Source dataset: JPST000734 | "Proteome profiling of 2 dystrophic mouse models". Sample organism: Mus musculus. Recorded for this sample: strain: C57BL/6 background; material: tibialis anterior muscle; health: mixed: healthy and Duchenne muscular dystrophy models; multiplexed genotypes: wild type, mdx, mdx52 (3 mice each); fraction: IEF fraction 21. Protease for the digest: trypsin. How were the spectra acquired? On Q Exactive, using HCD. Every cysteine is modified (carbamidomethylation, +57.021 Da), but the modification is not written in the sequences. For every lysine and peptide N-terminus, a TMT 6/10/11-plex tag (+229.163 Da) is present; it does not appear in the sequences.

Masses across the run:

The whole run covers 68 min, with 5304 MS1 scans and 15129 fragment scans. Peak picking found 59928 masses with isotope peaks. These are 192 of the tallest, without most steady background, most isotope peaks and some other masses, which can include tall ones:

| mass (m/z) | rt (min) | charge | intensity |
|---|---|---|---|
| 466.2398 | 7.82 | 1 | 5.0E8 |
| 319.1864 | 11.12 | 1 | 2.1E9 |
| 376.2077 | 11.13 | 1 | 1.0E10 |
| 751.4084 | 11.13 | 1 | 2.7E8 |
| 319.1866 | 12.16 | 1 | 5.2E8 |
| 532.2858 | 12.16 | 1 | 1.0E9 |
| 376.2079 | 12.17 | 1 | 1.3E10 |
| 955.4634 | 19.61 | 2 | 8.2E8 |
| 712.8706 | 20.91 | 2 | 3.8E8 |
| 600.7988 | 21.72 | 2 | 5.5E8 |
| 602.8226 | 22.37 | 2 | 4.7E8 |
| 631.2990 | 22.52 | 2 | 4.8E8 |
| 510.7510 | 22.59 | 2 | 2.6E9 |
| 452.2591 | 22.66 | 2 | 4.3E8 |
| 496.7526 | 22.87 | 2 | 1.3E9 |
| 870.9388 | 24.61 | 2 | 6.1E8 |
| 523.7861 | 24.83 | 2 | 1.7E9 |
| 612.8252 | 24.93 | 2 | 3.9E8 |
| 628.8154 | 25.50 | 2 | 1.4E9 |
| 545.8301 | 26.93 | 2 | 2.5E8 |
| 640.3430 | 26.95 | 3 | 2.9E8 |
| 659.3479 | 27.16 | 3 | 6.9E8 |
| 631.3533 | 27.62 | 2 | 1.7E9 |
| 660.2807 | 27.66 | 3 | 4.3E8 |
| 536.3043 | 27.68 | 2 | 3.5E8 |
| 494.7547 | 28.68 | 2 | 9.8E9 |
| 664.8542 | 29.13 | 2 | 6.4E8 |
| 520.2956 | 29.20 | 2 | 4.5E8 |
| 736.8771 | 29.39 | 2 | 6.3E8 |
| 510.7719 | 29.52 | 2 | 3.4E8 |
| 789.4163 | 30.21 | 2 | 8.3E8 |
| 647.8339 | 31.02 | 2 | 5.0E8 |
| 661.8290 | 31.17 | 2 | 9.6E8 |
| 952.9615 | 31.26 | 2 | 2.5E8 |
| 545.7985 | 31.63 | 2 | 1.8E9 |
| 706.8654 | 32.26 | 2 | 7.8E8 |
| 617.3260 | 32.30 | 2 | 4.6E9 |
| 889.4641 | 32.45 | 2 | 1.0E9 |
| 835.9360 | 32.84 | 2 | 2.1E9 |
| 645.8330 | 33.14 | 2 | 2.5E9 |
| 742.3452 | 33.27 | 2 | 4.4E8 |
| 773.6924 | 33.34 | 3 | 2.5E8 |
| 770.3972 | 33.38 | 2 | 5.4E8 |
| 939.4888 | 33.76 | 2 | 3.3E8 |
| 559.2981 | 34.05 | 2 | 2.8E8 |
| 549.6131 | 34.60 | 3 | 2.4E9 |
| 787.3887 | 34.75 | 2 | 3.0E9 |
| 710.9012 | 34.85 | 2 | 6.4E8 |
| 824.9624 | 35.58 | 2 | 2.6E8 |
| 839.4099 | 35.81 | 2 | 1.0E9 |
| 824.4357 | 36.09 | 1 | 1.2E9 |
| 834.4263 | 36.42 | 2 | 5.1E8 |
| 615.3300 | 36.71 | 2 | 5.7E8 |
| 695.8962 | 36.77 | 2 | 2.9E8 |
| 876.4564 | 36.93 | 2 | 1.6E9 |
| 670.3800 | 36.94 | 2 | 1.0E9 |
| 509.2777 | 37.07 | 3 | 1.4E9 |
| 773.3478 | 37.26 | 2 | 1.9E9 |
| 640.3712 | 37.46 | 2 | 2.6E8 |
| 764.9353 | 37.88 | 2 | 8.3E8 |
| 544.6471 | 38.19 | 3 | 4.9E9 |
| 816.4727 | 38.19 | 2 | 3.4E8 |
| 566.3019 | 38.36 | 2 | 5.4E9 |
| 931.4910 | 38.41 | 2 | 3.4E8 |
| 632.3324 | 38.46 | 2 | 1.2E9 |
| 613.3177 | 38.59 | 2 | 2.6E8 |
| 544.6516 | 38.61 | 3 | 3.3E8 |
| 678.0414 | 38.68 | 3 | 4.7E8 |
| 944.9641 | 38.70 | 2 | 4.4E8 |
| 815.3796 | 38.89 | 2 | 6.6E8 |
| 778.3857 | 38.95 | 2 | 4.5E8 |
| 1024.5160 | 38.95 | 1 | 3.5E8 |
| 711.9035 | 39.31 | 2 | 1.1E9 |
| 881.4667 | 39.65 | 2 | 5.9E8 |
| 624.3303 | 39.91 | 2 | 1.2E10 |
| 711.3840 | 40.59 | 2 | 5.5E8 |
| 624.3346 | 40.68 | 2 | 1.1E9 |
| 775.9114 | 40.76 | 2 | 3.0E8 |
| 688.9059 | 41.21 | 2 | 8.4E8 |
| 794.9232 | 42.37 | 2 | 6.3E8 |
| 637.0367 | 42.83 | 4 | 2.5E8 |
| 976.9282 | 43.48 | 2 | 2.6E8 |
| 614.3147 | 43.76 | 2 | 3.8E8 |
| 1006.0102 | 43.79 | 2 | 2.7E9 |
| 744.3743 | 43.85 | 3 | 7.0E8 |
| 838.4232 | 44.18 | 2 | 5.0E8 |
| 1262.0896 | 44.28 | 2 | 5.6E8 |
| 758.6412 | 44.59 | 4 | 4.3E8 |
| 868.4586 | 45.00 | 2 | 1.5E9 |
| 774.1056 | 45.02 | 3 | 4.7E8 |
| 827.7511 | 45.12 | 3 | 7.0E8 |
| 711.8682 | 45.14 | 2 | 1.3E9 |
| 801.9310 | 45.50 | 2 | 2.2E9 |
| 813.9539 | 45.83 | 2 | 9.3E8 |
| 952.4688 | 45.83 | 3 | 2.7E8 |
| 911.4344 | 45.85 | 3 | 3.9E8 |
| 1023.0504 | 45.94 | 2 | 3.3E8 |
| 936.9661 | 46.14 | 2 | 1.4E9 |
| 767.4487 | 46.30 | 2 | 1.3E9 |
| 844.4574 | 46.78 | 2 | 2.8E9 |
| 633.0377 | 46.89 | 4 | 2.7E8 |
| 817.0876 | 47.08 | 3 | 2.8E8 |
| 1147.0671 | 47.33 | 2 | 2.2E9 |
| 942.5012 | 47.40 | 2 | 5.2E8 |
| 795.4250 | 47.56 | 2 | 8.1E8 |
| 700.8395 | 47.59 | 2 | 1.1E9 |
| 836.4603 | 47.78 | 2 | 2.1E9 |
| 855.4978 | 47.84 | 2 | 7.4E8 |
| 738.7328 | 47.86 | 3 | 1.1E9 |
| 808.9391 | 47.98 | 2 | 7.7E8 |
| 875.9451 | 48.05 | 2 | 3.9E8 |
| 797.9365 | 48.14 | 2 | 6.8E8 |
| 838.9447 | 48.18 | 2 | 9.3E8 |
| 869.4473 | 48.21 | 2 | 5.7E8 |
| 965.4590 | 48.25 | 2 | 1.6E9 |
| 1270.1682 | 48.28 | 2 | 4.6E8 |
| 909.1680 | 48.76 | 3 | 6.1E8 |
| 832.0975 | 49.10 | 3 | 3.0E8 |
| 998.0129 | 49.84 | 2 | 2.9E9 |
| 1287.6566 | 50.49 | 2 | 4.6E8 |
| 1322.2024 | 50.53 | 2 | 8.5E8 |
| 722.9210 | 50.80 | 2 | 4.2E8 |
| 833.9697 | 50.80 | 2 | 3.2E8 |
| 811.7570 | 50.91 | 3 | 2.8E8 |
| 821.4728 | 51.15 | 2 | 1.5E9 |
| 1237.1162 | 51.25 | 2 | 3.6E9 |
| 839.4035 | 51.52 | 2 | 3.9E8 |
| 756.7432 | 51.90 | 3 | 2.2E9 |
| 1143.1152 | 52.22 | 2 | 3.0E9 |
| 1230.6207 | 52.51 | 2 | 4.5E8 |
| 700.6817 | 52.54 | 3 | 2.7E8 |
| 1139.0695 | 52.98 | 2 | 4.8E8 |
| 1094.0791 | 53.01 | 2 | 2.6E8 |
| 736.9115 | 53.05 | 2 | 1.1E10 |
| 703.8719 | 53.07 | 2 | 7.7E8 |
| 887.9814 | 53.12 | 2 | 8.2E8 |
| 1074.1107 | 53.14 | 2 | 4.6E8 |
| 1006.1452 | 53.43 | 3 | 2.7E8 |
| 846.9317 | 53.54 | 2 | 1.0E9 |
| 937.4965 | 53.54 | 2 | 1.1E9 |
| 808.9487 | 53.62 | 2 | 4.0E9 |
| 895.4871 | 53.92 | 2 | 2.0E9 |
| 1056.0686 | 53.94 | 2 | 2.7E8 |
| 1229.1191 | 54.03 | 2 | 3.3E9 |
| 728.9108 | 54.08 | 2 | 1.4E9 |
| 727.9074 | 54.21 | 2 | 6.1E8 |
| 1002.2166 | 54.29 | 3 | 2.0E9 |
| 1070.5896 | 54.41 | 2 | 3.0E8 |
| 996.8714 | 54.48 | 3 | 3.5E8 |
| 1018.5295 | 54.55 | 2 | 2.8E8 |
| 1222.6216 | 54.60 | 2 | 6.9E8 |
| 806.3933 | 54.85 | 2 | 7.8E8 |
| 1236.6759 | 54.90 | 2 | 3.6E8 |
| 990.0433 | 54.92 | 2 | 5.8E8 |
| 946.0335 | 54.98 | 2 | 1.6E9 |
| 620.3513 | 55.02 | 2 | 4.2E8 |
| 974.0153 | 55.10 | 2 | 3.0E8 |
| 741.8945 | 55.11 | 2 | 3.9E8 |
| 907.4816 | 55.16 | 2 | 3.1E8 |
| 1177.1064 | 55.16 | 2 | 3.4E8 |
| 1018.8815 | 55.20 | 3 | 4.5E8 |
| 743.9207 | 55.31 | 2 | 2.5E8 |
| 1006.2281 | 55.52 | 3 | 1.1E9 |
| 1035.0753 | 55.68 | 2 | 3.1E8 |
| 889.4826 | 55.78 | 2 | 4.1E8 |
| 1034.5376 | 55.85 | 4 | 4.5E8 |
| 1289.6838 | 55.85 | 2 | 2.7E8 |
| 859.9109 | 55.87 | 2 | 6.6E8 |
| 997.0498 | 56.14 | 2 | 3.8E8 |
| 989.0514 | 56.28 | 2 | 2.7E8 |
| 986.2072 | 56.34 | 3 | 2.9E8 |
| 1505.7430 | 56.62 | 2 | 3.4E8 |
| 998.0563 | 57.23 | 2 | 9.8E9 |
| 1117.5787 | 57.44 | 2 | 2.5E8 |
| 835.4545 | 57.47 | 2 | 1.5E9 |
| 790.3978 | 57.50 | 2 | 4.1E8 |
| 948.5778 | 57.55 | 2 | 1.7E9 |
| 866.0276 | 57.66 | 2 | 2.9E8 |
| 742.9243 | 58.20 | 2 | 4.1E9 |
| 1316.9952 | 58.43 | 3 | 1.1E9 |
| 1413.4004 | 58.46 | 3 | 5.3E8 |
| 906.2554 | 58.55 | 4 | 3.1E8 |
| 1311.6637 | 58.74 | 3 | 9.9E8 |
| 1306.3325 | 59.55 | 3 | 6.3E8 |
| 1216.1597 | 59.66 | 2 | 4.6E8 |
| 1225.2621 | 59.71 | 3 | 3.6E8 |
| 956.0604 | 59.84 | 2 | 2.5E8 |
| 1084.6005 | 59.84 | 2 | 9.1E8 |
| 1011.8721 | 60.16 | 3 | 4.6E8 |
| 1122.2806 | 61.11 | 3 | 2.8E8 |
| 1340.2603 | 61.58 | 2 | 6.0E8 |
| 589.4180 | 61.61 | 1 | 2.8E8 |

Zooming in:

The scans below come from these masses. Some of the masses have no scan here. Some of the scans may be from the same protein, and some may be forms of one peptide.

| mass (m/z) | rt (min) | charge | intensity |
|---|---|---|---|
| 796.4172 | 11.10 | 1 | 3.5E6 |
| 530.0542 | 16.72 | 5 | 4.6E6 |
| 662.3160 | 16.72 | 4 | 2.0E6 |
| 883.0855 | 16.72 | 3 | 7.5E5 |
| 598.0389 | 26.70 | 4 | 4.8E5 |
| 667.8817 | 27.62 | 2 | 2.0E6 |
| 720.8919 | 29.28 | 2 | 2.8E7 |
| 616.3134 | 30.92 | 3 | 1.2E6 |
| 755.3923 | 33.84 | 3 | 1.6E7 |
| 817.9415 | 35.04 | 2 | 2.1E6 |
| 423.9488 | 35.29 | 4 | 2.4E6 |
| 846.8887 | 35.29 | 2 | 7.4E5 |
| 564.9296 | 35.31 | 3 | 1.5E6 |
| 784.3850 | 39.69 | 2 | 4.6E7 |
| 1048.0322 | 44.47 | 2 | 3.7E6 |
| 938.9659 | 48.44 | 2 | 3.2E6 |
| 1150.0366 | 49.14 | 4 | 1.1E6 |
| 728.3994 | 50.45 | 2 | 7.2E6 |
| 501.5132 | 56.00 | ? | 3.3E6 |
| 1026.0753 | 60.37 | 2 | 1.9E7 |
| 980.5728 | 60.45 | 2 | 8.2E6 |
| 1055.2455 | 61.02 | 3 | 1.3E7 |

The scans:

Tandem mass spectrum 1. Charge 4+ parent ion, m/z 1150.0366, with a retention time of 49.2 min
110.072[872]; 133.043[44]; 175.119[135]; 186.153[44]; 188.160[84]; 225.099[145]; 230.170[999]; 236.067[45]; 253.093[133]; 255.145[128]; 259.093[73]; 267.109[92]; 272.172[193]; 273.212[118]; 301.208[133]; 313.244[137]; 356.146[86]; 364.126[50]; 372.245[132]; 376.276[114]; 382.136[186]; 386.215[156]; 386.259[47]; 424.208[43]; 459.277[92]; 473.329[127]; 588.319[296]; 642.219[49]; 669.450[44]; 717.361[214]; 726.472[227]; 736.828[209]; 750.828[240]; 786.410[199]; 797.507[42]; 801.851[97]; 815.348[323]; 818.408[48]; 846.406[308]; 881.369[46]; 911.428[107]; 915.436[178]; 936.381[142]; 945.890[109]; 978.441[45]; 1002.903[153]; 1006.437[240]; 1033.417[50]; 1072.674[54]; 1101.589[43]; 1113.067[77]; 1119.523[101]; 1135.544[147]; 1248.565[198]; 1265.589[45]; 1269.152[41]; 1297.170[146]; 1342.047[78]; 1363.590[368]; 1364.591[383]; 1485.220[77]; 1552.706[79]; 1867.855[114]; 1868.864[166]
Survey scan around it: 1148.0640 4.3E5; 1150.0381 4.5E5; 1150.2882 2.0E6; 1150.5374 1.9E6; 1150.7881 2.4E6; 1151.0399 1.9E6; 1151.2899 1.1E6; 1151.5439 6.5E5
Peak annotations:
175.119 → y1
272.172 → y2
386.215 → y3
786.410 → y7
1135.544 → y10
1552.706 → y14
1867.855 → y17
1113.067 → y18^2
1297.170 → y22^2
301.208 → b1
372.245 → b2
459.277 → b3
588.319 → b4
717.361 → b5
846.406 → b6
1006.437 → b7
1119.523 → b8
1248.565 → b9
1363.590 → b10
750.828 → b11^2
815.348 → b12^2
1002.903 → b15^2
255.145 → y2-NH3
936.381 → b14-H2O^2
273.212 → a1
818.408 → a6
978.441 → a7
225.099 → internal-DH-CO
253.093 → internal-DH
259.093 → internal-EE
267.109 → internal-HE
364.126 → internal-EDH-H2O
382.136 → internal-EDH
669.450 → internal-PTLK
110.072 → imm. H
133.043 → imm. C(cam)
230.170 → tag ion
1364.591 → b10 13C
1868.864 → y17 13C
Peptide: AASEEECLEDHEMEDGPTLKPAFGMTQGYEGTLENPR (confidence 0.99)
Source protein: Isoform 3 of Titin (Ttn, A2ASS6-3)

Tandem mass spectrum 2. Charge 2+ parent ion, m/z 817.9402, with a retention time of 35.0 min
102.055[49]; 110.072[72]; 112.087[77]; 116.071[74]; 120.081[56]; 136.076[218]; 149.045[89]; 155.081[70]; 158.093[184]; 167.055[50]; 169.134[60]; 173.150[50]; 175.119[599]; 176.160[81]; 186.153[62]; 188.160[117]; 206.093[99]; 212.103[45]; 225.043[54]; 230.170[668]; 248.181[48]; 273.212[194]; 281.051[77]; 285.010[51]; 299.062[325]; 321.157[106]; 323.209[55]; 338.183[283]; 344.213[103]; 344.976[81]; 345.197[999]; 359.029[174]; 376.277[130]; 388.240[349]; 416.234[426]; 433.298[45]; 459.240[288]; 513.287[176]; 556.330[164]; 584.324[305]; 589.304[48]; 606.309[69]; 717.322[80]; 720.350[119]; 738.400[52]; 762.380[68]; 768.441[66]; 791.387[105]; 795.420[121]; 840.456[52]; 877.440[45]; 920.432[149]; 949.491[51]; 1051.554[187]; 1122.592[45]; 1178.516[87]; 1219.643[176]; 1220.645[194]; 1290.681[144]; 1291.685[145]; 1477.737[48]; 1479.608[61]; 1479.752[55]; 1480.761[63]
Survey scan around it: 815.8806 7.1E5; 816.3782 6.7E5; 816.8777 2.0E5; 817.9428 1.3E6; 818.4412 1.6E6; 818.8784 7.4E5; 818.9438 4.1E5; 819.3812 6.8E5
Peak annotations:
175.119 → y1
840.456 → y8
1051.554 → y11
1122.592 → y12
1219.643 → y13
1290.681 → y14
345.197 → b1
416.234 → b2
513.287 → b3
584.324 → b4
738.400 → b6
795.420 → b7
949.491 → b9
158.093 → y1-NH3
388.240 → a2
556.330 → a4
155.081 → internal-PG
212.103 → internal-PGG
112.087 → imm. R-NH3
230.170 → tag ion
1220.645 → y13 13C
1291.685 → y14 13C
Peptide: DAPAPGGPGPVLSDR (confidence 0.99)
Source protein: DENN domain-containing protein 4B (Dennd4b, Q3U1Y4)

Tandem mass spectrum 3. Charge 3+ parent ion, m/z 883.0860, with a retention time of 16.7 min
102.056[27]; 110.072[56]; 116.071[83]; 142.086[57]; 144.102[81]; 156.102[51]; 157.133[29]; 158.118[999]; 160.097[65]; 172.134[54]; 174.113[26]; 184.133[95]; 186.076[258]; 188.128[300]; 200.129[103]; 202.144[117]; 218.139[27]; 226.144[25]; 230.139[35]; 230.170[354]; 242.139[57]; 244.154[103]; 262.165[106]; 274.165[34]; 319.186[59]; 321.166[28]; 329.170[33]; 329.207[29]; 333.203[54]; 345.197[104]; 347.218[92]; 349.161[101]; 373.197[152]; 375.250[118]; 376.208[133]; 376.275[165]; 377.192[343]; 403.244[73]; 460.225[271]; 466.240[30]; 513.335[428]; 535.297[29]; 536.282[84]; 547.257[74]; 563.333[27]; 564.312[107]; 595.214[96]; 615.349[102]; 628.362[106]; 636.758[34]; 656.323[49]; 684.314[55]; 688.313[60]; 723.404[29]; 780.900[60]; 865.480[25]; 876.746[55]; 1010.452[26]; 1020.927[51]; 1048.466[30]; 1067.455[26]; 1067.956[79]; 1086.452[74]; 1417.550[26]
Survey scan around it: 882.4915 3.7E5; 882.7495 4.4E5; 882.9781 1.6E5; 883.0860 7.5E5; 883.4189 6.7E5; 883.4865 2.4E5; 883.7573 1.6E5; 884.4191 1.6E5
Peak annotations:
376.275 → y1
513.335 → y2
628.362 → y3
615.349 → y6^2
780.900 → y9^2
345.197 → b1
460.225 → b2
547.257 → b3
684.314 → b4
1086.452 → b8
1417.550 → b11
1067.455 → b15^2
656.323 → a4
876.746 → precursor-H2O^3
102.056 → imm. E
110.072 → imm. H
230.170 → tag ion
1067.956 → b15^2 13C
Peptide: DDSHSAEDSEDEKDDHK with an M+1 precursor (confidence 0.99)
Source protein: Nuclear ubiquitous casein and cyclin-dependent kinase substrate 1 (Nucks1, Q80XU3)

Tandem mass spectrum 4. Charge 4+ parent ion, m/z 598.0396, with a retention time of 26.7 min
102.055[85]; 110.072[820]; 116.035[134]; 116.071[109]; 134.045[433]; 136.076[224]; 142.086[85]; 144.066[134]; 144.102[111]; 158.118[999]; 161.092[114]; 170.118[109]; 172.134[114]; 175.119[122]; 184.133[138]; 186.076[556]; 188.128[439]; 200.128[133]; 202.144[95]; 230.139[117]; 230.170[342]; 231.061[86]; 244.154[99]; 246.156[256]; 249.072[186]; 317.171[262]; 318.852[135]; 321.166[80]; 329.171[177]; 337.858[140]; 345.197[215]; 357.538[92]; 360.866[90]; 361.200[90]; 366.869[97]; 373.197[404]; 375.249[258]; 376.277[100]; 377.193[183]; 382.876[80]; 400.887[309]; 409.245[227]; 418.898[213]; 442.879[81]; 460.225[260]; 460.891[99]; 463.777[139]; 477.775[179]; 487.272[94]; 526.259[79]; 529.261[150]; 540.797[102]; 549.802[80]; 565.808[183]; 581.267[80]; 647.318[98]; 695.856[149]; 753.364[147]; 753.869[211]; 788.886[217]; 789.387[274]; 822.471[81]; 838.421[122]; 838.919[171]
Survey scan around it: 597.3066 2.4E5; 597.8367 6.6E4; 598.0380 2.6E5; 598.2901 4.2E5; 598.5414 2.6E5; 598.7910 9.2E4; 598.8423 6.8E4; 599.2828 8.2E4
Peak annotations:
134.045 → y1
249.072 → y2
345.197 → b1
460.225 → b2
409.245 → b3^2
477.775 → b4^2
318.852 → b4^3
337.858 → b5^3
549.802 → b6^2
366.869 → b6^3
695.856 → b8^2
753.364 → b9^2
788.886 → b10^2
526.259 → b10^3
838.421 → b11^2
116.035 → y1-H2O
231.061 → y2-H2O
540.797 → b6-H2O^2
102.055 → imm. E
110.072 → imm. H
136.076 → imm. Y
230.170 → tag ion
753.869 → b9^2 13C
789.387 → b10^2 13C
838.919 → b11^2 13C
Peptide: DDKHGSYEN[Deamidated]AVHSGALDD (confidence 0.98)
Source protein: T-complex protein 1 subunit alpha (Tcp1, P11983)

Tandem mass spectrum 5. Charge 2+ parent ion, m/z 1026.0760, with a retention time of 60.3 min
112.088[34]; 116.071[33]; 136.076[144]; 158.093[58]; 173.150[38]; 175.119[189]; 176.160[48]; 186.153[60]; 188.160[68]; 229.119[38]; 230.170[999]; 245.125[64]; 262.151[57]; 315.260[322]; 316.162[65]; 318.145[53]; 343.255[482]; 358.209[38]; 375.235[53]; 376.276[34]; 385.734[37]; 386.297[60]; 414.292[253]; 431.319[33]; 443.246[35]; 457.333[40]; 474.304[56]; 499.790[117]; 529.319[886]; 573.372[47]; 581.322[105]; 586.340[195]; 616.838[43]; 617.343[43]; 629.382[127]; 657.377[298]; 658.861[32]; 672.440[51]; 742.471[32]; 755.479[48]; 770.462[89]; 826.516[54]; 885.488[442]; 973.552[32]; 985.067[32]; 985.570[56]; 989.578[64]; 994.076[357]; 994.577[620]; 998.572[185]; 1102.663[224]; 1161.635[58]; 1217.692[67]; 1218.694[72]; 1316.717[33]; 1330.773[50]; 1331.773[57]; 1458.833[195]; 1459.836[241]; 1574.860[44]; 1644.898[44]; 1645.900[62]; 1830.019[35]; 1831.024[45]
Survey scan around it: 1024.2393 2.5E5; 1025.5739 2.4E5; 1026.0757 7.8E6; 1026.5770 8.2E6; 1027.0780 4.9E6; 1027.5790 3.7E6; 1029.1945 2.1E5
Peak annotations:
175.119 → y1
262.151 → y2
375.235 → y3
474.304 → y4
573.372 → y5
672.440 → y6
343.255 → b1
414.292 → b2
529.319 → b3
586.340 → b4
657.377 → b5
770.462 → b6
885.488 → b7
998.572 → b8
1161.635 → b9
158.093 → y1-NH3
245.125 → y2-NH3
358.209 → y3-NH3
755.479 → y7-CH4SO
826.516 → y8-CH4SO
989.578 → y9-CH4SO
1102.663 → y10-CH4SO
1217.692 → y11-CH4SO
1330.773 → y12-CH4SO
1458.833 → y14-CH4SO
1644.898 → y16-CH4SO
315.260 → a1
386.297 → a2
629.382 → a5
742.471 → a6
994.076 → precursor-CH4SO^2
229.119 → internal-ID
112.088 → imm. R-NH3
136.076 → imm. Y
230.170 → tag ion
994.577 → precursor-CH4SO^2 13C
1218.694 → y11-CH4SO 13C
1331.773 → y12-CH4SO 13C
1459.836 → y14-CH4SO 13C
1645.900 → y16-CH4SO 13C
Peptide: LADGAIDLYAM[Oxidation]VVVLSR (confidence 0.99)
Source protein: Very long-chain specific acyl-CoA dehydrogenase, mitochondrial (Acadvl, P50544)

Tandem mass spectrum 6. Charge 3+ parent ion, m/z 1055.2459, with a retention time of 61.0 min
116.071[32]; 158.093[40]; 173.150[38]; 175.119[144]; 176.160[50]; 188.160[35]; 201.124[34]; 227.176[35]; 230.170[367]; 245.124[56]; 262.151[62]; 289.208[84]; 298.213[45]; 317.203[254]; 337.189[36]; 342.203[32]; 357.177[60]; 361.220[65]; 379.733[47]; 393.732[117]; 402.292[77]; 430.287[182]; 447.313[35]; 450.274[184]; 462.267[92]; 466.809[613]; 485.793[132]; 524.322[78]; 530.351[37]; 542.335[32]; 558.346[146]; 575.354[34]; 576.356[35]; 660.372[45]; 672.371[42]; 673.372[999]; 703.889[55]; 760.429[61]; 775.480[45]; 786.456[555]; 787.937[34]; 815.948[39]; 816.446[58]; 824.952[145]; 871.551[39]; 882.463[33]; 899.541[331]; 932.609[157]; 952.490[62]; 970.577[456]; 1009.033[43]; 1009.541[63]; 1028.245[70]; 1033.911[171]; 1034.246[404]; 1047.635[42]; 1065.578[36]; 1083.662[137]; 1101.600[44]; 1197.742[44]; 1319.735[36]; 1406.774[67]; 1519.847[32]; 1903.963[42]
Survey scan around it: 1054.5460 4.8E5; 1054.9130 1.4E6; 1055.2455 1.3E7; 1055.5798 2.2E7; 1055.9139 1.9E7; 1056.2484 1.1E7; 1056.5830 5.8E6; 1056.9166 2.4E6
Peak annotations:
175.119 → y1
262.151 → y2
361.220 → y3
462.267 → y4
575.354 → y5
932.609 → y6
466.809 → y6^2
1047.635 → y7
524.322 → y7^2
1319.735 → y9
660.372 → y9^2
1406.774 → y10
703.889 → y10^2
1519.847 → y11
760.429 → y11^2
824.952 → y12^2
882.463 → y13^2
317.203 → b1
430.287 → b2
558.346 → b3
673.372 → b4
786.456 → b5
899.541 → b6
970.577 → b7
1083.662 → b8
158.093 → y1-NH3
245.124 → y2-NH3
815.948 → y12-H2O^2
816.446 → y12-NH3^2
289.208 → a1
402.292 → a2
530.351 → a3
871.551 → a6
1033.911 → precursor-CH4SO^3
201.124 → internal-LS
227.176 → internal-II
298.213 → internal-IIA
342.203 → internal-DII
357.177 → internal-LQD
230.170 → tag ion
1034.246 → precursor-CH4SO^3 13C
Peptide: SLQDIIAILGM[Oxidation]DELSE[Methyl]EDKLTVSR (confidence 0.45); alternatively SLQDIIAILGM[Oxidation]DELSEE[Methyl]DKLTVSR (confidence 0.45)
Source protein: ATP synthase F(1) complex catalytic subunit beta, mitochondrial (Atp5f1b, P56480)

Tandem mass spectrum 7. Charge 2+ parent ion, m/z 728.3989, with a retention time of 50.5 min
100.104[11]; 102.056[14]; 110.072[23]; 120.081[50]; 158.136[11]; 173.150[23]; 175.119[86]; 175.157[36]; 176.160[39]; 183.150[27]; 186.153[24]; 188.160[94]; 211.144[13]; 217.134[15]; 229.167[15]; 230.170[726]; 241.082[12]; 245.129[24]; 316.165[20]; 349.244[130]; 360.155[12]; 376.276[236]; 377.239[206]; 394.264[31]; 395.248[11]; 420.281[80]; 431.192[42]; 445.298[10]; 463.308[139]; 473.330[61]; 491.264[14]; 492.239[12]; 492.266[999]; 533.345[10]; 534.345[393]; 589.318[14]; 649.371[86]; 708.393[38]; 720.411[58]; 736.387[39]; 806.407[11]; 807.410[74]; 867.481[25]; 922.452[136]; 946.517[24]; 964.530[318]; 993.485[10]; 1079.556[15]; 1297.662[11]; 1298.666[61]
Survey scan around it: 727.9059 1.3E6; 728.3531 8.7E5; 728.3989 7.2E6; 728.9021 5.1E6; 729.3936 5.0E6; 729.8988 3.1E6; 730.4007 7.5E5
Peak annotations:
376.276 → y1
463.308 → y2
534.345 → y3
649.371 → y4
720.411 → y5
867.481 → y6
964.530 → y7
1079.556 → y8
377.239 → b1
492.266 → b2
589.318 → b3
736.387 → b4
922.452 → b6
993.485 → b7
445.298 → y2-H2O
946.517 → y7-H2O
349.244 → a1
708.393 → a4
217.134 → internal-PF-CO
245.129 → internal-PF
316.165 → internal-PFA
360.155 → internal-DPF
431.192 → internal-DPFA
120.081 → imm. F
230.170 → tag ion
Peptide: FDPFADASK (confidence 0.99)
Source protein: Eukaryotic translation initiation factor 1 (Eif1, P48024)

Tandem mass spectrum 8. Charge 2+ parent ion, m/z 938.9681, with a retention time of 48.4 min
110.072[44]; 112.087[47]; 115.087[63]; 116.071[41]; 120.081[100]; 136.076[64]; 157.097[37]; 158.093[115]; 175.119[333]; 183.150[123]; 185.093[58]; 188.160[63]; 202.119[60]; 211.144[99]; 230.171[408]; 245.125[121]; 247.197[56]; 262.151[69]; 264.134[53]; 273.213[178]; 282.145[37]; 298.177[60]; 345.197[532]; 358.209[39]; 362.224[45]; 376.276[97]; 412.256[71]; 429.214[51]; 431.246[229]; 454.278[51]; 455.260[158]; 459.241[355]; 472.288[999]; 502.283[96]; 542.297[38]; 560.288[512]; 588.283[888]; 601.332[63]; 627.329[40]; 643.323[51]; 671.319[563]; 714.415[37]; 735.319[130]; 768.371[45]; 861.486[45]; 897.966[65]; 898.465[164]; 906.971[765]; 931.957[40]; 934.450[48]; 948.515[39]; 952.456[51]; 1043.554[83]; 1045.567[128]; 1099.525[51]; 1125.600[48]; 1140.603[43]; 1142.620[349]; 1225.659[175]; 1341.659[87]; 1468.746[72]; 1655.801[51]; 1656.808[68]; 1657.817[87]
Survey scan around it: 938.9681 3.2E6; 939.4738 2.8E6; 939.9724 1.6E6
Peak annotations:
175.119 → y1
262.151 → y2
472.288 → y4
601.332 → y5
714.415 → y6
861.486 → y7
431.246 → y7^2
948.515 → y8
1045.567 → y9
1142.620 → y10
345.197 → b1
459.241 → b2
588.283 → b3
735.319 → b4
158.093 → y1-NH3
245.125 → y2-NH3
358.209 → y3-NH3
454.278 → y4-H2O
455.260 → y4-NH3
1125.600 → y10-NH3
1225.659 → y11-CH4SO
1468.746 → y13-CH4SO
671.319 → b4-CH4SO
768.371 → b5-CH4SO
952.456 → b7-CH4SO
1099.525 → b8-CH4SO
1341.659 → b10-CH4SO
560.288 → a3
906.971 → precursor-CH4SO^2
157.097 → internal-PS-CO
183.150 → internal-PL-CO
185.093 → internal-PS
211.144 → internal-PL
264.134 → internal-PPS-H2O
282.145 → internal-PPS
298.177 → internal-PLS
429.214 → internal-PPSF
542.297 → internal-PPSFI
112.087 → imm. R-NH3
120.081 → imm. F
230.171 → tag ion
Peptide: DNEM[Oxidation]PPSFIEPLSR (confidence 0.99)
Source protein: Isoform 3 of Titin (Ttn, A2ASS6-3) (or a close relative)

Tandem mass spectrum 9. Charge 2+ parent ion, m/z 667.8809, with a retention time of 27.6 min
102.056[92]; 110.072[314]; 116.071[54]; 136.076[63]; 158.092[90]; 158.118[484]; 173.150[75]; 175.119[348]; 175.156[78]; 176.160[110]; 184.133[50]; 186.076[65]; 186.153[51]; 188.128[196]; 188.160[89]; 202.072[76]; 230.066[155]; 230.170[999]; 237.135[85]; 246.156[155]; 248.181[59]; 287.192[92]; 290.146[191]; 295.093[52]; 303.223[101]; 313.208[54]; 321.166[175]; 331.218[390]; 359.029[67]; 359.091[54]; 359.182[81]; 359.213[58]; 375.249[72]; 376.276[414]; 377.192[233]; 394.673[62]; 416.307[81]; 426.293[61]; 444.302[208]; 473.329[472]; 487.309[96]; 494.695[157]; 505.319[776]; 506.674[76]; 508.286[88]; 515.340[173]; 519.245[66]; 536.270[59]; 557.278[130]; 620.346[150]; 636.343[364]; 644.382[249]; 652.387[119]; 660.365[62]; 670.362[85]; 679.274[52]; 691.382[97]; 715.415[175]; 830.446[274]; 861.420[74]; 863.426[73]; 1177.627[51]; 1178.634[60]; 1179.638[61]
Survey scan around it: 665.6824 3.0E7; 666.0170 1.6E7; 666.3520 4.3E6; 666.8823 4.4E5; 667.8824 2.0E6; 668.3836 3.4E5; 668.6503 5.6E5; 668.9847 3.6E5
Peak annotations:
376.276 → y1
505.319 → y2
620.346 → y3
691.382 → y4
331.218 → b1
444.302 → b2
515.340 → b3
644.382 → b4
715.415 → b5
830.446 → b6
487.309 → y2-H2O
426.293 → b2-H2O
303.223 → a1
416.307 → a2
102.056 → imm. E
230.170 → tag ion
Peptide: TIAEAN[Deamidated]EK (confidence 0.99)
Source protein: Laminin subunit gamma-1 (Lamc1, P02468)

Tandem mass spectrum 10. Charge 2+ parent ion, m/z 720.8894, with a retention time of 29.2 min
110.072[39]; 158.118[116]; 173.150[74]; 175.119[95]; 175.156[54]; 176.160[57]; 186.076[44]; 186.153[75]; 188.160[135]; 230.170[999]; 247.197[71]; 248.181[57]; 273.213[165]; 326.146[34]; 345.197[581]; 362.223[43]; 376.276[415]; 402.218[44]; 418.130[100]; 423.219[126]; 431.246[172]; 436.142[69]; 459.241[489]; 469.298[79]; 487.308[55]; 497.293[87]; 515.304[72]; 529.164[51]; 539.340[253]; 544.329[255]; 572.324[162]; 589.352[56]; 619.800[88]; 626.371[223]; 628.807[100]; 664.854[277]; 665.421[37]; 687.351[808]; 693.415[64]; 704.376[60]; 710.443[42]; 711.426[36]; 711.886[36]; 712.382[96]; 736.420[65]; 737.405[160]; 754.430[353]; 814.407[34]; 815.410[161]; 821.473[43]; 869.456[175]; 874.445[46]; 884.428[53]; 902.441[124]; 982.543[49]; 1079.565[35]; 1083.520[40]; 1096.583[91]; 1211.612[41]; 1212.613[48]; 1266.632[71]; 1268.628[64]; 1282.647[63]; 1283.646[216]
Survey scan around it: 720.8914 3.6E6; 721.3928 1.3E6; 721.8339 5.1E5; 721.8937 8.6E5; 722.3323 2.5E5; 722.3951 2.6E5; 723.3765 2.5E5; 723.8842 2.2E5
Peak annotations:
376.276 → y1
539.340 → y2
626.371 → y3
754.430 → y4
869.456 → y5
982.543 → y6
1096.583 → y7
345.197 → b1
459.241 → b2
572.324 → b3
687.351 → b4
815.410 → b5
902.441 → b6
736.420 → y4-H2O
737.405 → y4-NH3
1079.565 → y7-NH3
884.428 → b6-H2O
431.246 → a2
544.329 → a3
874.445 → a6
711.886 → precursor-H2O^2
712.382 → precursor-NH3^2
230.170 → tag ion
Peptide: N[Deamidated]NIDQSYK (confidence 0.99)
Source protein: Dehydrogenase/reductase SDR family member 7 (Dhrs7, Q9CXR1)

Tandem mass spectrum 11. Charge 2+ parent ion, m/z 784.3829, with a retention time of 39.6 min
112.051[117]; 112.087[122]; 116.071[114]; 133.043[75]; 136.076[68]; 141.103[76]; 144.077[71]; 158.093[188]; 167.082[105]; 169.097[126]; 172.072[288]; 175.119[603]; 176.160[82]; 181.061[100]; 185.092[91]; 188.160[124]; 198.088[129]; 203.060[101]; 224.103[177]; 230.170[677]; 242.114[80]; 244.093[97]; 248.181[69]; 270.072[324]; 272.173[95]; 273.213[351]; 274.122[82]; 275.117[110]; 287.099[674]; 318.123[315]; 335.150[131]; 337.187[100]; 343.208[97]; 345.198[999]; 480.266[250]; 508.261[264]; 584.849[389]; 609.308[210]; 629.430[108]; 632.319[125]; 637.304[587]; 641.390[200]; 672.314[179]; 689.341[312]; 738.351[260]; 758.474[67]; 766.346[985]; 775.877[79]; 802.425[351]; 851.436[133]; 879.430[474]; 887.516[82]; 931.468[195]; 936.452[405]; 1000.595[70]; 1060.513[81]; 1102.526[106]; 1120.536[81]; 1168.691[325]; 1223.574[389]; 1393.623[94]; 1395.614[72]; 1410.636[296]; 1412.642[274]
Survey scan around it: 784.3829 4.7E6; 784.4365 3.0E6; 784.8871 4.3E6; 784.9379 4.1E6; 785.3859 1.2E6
Peak annotations:
175.119 → y1
335.150 → y2
632.319 → y5
689.341 → y6
802.425 → y7
931.468 → y8
1060.513 → y9
1223.574 → y10
345.198 → b1
508.261 → b2
637.304 → b3
766.346 → b4
879.430 → b5
936.452 → b6
1120.536 → b8
158.093 → y1-NH3
318.123 → y2-NH3
672.314 → y6-NH3
1102.526 → b8-H2O
480.266 → a2
609.308 → a3
738.351 → a4
851.436 → a5
775.877 → precursor-NH3^2
167.082 → internal-PS-H2O
185.092 → internal-PS
224.103 → internal-GPS-H2O
242.114 → internal-GPS
274.122 → internal-IC
112.087 → imm. R-NH3
133.043 → imm. C(cam)
136.076 → imm. Y
230.170 → tag ion
Peptide: DYEEIGPSICR (confidence 0.99)
Source protein: Actin-related protein 3 (Actr3, Q99JY9)

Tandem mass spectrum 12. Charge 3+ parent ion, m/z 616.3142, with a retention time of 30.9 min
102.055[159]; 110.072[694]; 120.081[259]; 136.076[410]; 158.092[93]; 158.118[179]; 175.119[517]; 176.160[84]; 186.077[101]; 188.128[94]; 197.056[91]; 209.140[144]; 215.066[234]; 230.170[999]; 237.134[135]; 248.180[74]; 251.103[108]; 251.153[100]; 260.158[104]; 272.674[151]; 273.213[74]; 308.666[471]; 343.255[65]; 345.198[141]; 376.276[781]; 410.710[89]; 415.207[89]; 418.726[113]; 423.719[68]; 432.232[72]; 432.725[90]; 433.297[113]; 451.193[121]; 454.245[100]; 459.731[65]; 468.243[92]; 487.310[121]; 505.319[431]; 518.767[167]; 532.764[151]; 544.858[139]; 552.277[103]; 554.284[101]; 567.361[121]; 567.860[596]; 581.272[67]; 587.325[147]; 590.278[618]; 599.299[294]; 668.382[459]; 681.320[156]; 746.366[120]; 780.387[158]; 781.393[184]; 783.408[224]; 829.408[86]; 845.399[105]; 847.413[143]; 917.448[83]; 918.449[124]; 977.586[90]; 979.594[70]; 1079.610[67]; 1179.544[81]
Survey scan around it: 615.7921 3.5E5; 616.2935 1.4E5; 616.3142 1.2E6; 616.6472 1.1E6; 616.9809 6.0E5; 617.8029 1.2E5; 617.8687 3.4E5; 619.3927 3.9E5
Peak annotations:
376.276 → y1
505.319 → y2
668.382 → y3
783.408 → y4
345.198 → b1
251.153 → b2^2
308.666 → b3^2
432.725 → b5^2
468.243 → b6^2
532.764 → b7^2
1179.544 → b8
590.278 → b8^2
487.310 → y2-H2O
599.299 → b3-NH3
746.366 → b4-NH3
847.413 → b5-NH3
423.719 → b5-H2O^2
918.449 → b6-NH3
459.731 → b6-NH3^2
581.272 → b8-H2O^2
102.055 → imm. E
120.081 → imm. F
136.076 → imm. Y
230.170 → tag ion
Peptide: DRDFTAEDYEK (confidence 0.99)
Source protein: Inositol hexakisphosphate and diphosphoinositol-pentakisphosphate kinase 2 (Ppip5k2, Q6ZQB6)

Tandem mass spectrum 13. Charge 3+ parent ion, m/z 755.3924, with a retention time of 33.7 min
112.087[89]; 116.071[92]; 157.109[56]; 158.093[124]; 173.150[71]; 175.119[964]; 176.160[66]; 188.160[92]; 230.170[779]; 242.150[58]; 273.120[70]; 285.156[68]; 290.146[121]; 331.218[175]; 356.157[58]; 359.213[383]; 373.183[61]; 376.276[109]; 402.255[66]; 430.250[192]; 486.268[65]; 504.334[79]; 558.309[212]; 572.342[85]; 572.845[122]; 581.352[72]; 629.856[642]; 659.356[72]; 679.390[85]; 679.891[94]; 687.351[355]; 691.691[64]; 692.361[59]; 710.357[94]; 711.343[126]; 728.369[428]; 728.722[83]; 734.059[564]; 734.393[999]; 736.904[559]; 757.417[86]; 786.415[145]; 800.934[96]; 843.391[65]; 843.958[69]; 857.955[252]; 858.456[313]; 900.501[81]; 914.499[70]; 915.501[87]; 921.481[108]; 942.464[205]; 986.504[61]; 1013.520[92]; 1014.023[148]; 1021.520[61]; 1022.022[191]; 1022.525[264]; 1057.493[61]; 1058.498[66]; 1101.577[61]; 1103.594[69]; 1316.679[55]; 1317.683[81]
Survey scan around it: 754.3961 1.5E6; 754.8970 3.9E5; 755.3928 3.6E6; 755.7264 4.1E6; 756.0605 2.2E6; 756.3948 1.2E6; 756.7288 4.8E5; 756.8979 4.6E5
Peak annotations:
175.119 → y1
290.146 → y2
359.213 → b1
430.250 → b2
558.309 → b3
687.351 → b4
786.415 → b5
572.342 → b6^2
629.856 → b7^2
679.390 → b8^2
736.904 → b9^2
800.934 → b10^2
857.955 → b11^2
914.499 → b12^2
157.109 → y1-H2O
158.093 → y1-NH3
273.120 → y2-NH3
373.183 → y3-CH4SO
486.268 → y4-CH4SO
728.369 → y6-CH4SO
843.391 → y7-CH4SO
942.464 → y8-CH4SO
1057.493 → y9-CH4SO
331.218 → a1
402.255 → a2
659.356 → a4
734.059 → precursor-CH4SO^3
112.087 → imm. R-NH3
230.170 → tag ion
679.891 → b8^2 13C
734.393 → precursor-CH4SO^3 13C
858.456 → b11^2 13C
1058.498 → y9-CH4SO 13C
Peptide: EAQEVKDVDQNLM[Oxidation]DR (confidence 0.99)
Source protein: Laminin subunit gamma-1 (Lamc1, P02468)

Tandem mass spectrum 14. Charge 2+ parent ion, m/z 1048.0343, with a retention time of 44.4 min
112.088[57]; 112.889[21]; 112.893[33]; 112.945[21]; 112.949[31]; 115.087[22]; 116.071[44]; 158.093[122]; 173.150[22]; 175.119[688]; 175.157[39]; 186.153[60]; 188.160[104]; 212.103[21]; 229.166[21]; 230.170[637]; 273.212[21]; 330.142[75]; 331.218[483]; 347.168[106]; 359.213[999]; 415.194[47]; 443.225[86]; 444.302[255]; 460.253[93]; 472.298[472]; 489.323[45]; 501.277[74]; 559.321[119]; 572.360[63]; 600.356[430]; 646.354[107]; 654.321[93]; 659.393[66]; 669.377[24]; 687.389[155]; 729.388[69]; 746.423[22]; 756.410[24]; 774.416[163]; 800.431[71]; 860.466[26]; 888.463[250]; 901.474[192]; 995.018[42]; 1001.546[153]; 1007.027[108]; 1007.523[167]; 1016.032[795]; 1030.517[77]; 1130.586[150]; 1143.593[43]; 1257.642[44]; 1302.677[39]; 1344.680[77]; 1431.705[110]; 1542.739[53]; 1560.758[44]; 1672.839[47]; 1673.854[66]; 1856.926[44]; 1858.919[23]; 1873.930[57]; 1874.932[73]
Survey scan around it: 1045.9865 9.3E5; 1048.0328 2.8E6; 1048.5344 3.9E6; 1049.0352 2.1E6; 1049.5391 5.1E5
Peak annotations:
175.119 → y1
347.168 → y3
460.253 → y4
559.321 → y5
646.354 → y6
359.213 → b1
472.298 → b2
600.356 → b3
687.389 → b4
774.416 → b5
888.463 → b6
1001.546 → b7
1130.586 → b8
1302.677 → b10
158.093 → y1-NH3
330.142 → y3-NH3
443.225 → y4-NH3
729.388 → y7-CH4SO
800.431 → y8-CH4SO
901.474 → y9-CH4SO
1030.517 → y10-CH4SO
1257.642 → y12-CH4SO
1344.680 → y13-CH4SO
669.377 → b4-H2O
756.410 → b5-H2O
1431.705 → b11-H2O
331.218 → a1
444.302 → a2
572.360 → a3
659.393 → a4
746.423 → a5
860.466 → a6
1016.032 → precursor-CH4SO^2
112.088 → imm. R-NH3
230.170 → tag ion
Peptide: EIQSSNLETAM[Oxidation]SVIGDR (confidence 0.99)
Source protein: Huntingtin-interacting protein K (Hypk, Q9CR41)

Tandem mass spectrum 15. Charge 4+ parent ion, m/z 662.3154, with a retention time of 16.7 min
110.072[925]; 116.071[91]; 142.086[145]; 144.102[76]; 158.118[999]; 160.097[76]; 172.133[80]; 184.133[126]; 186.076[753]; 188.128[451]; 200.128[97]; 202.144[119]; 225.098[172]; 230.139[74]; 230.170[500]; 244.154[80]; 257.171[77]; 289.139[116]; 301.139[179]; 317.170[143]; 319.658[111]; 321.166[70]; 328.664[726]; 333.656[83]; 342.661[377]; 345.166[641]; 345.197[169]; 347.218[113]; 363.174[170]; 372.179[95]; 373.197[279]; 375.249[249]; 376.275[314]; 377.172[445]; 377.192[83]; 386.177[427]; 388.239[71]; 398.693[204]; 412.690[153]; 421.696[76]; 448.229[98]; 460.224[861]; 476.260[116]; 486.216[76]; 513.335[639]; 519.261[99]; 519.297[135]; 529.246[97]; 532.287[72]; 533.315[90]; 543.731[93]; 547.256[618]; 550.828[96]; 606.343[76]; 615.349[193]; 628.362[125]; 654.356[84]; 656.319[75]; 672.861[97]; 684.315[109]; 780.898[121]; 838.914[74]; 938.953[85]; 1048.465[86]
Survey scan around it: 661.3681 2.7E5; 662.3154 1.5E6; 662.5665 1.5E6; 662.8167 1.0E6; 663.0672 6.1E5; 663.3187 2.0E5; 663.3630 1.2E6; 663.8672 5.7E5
Peak annotations:
376.275 → y1
513.335 → y2
257.171 → y2^2
628.362 → y3
550.828 → y5^2
615.349 → y6^2
672.861 → y7^2
780.898 → y9^2
345.197 → b1
460.224 → b2
547.256 → b3
684.315 → b4
342.661 → b4^2
386.177 → b5^2
421.696 → b6^2
486.216 → b7^2
543.731 → b8^2
606.343 → y6-H2O^2
529.246 → b3-H2O
333.656 → b4-H2O^2
377.172 → b5-H2O^2
412.690 → b6-H2O^2
519.261 → a3
656.319 → a4
225.098 → internal-SH
110.072 → imm. H
230.170 → tag ion
Peptide: DDSHSAEDSEDEKDDHK (confidence 0.99)
Source protein: Nuclear ubiquitous casein and cyclin-dependent kinase substrate 1 (Nucks1, Q80XU3)

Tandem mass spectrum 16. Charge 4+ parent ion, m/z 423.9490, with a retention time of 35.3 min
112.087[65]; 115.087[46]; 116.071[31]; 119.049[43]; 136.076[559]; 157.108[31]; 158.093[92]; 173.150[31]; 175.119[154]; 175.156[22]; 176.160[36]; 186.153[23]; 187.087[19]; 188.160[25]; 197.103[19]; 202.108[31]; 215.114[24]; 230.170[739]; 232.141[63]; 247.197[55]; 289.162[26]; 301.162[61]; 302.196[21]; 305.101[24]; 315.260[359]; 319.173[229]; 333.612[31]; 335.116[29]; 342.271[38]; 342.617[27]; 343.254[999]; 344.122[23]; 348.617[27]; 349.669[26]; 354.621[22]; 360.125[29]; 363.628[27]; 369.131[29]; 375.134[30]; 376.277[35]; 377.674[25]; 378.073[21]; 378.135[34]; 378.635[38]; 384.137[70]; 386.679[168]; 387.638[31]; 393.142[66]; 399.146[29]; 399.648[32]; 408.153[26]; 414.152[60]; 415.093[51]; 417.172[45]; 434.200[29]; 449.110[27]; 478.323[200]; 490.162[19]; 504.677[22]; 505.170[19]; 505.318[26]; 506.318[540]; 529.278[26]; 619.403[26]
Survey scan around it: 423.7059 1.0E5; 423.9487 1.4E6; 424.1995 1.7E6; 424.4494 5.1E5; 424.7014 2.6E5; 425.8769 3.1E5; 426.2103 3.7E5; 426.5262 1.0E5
Peak annotations:
175.119 → y1
232.141 → y2
319.173 → y3
344.122 → y6^2
387.638 → y7^2
343.254 → b1
506.318 → b2
619.403 → b3
157.108 → y1-H2O
158.093 → y1-NH3
215.114 → y2-NH3
301.162 → y3-H2O
335.116 → y6-H2O^2
378.635 → y7-H2O^2
414.152 → y8-H2O^2
315.260 → a1
478.323 → a2
112.087 → imm. R-NH3
136.076 → imm. Y
230.170 → tag ion
Peptide: LYINDASSQDSGR plus a calcium ion in place of two protons (+37.947 Da), site not determined (confidence 0.90)
Source protein: Isoform 3 of Titin (Ttn, A2ASS6-3)

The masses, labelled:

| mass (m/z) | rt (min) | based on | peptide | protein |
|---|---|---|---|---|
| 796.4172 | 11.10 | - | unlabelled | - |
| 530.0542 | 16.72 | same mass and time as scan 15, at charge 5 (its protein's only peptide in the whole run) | DDSHSAEDSEDEKDDHK | Nucks1 (rests on one peptide) |
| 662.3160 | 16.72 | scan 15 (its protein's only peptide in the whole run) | DDSHSAEDSEDEKDDHK | Nucks1 (rests on one peptide) |
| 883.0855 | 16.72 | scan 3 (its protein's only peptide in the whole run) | DDSHSAEDSEDEKDDHK with an M+1 precursor | Nucks1 (rests on one peptide) |
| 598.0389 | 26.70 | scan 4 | DDKHGSYEN[Deamidated]AVHSGALDD | Tcp1 |
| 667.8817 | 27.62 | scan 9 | TIAEAN[Deamidated]EK | Lamc1 |
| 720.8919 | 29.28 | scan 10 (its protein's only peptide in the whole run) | N[Deamidated]NIDQSYK | Dhrs7 (rests on one peptide) |
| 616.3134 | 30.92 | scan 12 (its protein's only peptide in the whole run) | DRDFTAEDYEK | Ppip5k2 (rests on one peptide) |
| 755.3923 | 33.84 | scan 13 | EAQEVKDVDQNLM[Oxidation]DR | Lamc1 |
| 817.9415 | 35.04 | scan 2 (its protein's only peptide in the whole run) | DAPAPGGPGPVLSDR | Dennd4b (rests on one peptide) |
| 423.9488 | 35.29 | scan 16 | LYINDASSQDSGR with a calcium ion in place of two protons (+37.947 Da) (unlocalised) | Ttn |
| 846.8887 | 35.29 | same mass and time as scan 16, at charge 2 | LYINDASSQDSGR with a calcium ion in place of two protons (+37.947 Da); the site is not settled | Ttn |
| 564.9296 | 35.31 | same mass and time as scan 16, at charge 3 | LYINDASSQDSGR with a calcium ion in place of two protons (+37.947 Da) (unlocalised) | Ttn |
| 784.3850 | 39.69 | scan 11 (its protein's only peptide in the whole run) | DYEEIGPSICR | Actr3 (rests on one peptide) |
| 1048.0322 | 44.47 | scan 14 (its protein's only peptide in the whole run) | EIQSSNLETAM[Oxidation]SVIGDR | Hypk (rests on one peptide) |
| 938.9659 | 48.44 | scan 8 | DNEM[Oxidation]PPSFIEPLSR | Ttn (or a close relative) |
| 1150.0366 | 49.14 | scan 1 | AASEEECLEDHEMEDGPTLKPAFGMTQGYEGTLENPR | Ttn |
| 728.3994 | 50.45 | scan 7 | FDPFADASK | Eif1 |
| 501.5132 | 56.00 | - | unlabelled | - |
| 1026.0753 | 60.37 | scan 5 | LADGAIDLYAM[Oxidation]VVVLSR | Acadvl |
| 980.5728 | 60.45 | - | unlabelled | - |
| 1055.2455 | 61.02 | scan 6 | SLQDIIAILGM[Oxidation]DELSE[Methyl]EDKLTVSR (site uncertain) | Atp5f1b |

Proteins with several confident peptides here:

- Scans 1, 8 and 16: 3 peptides of Isoform 3 of Titin (Ttn, A2ASS6-3). These scans cover residues 4172-4184, 4670-4706 and 5082-5095 of its 5508 residues. 1 of the peptides could also come from a close relative.
- Scans 9 and 13: 2 peptides of Laminin subunit gamma-1 (Lamc1, P02468). These scans cover residues 1086-1100 and 1395-1402 of its 1607 residues.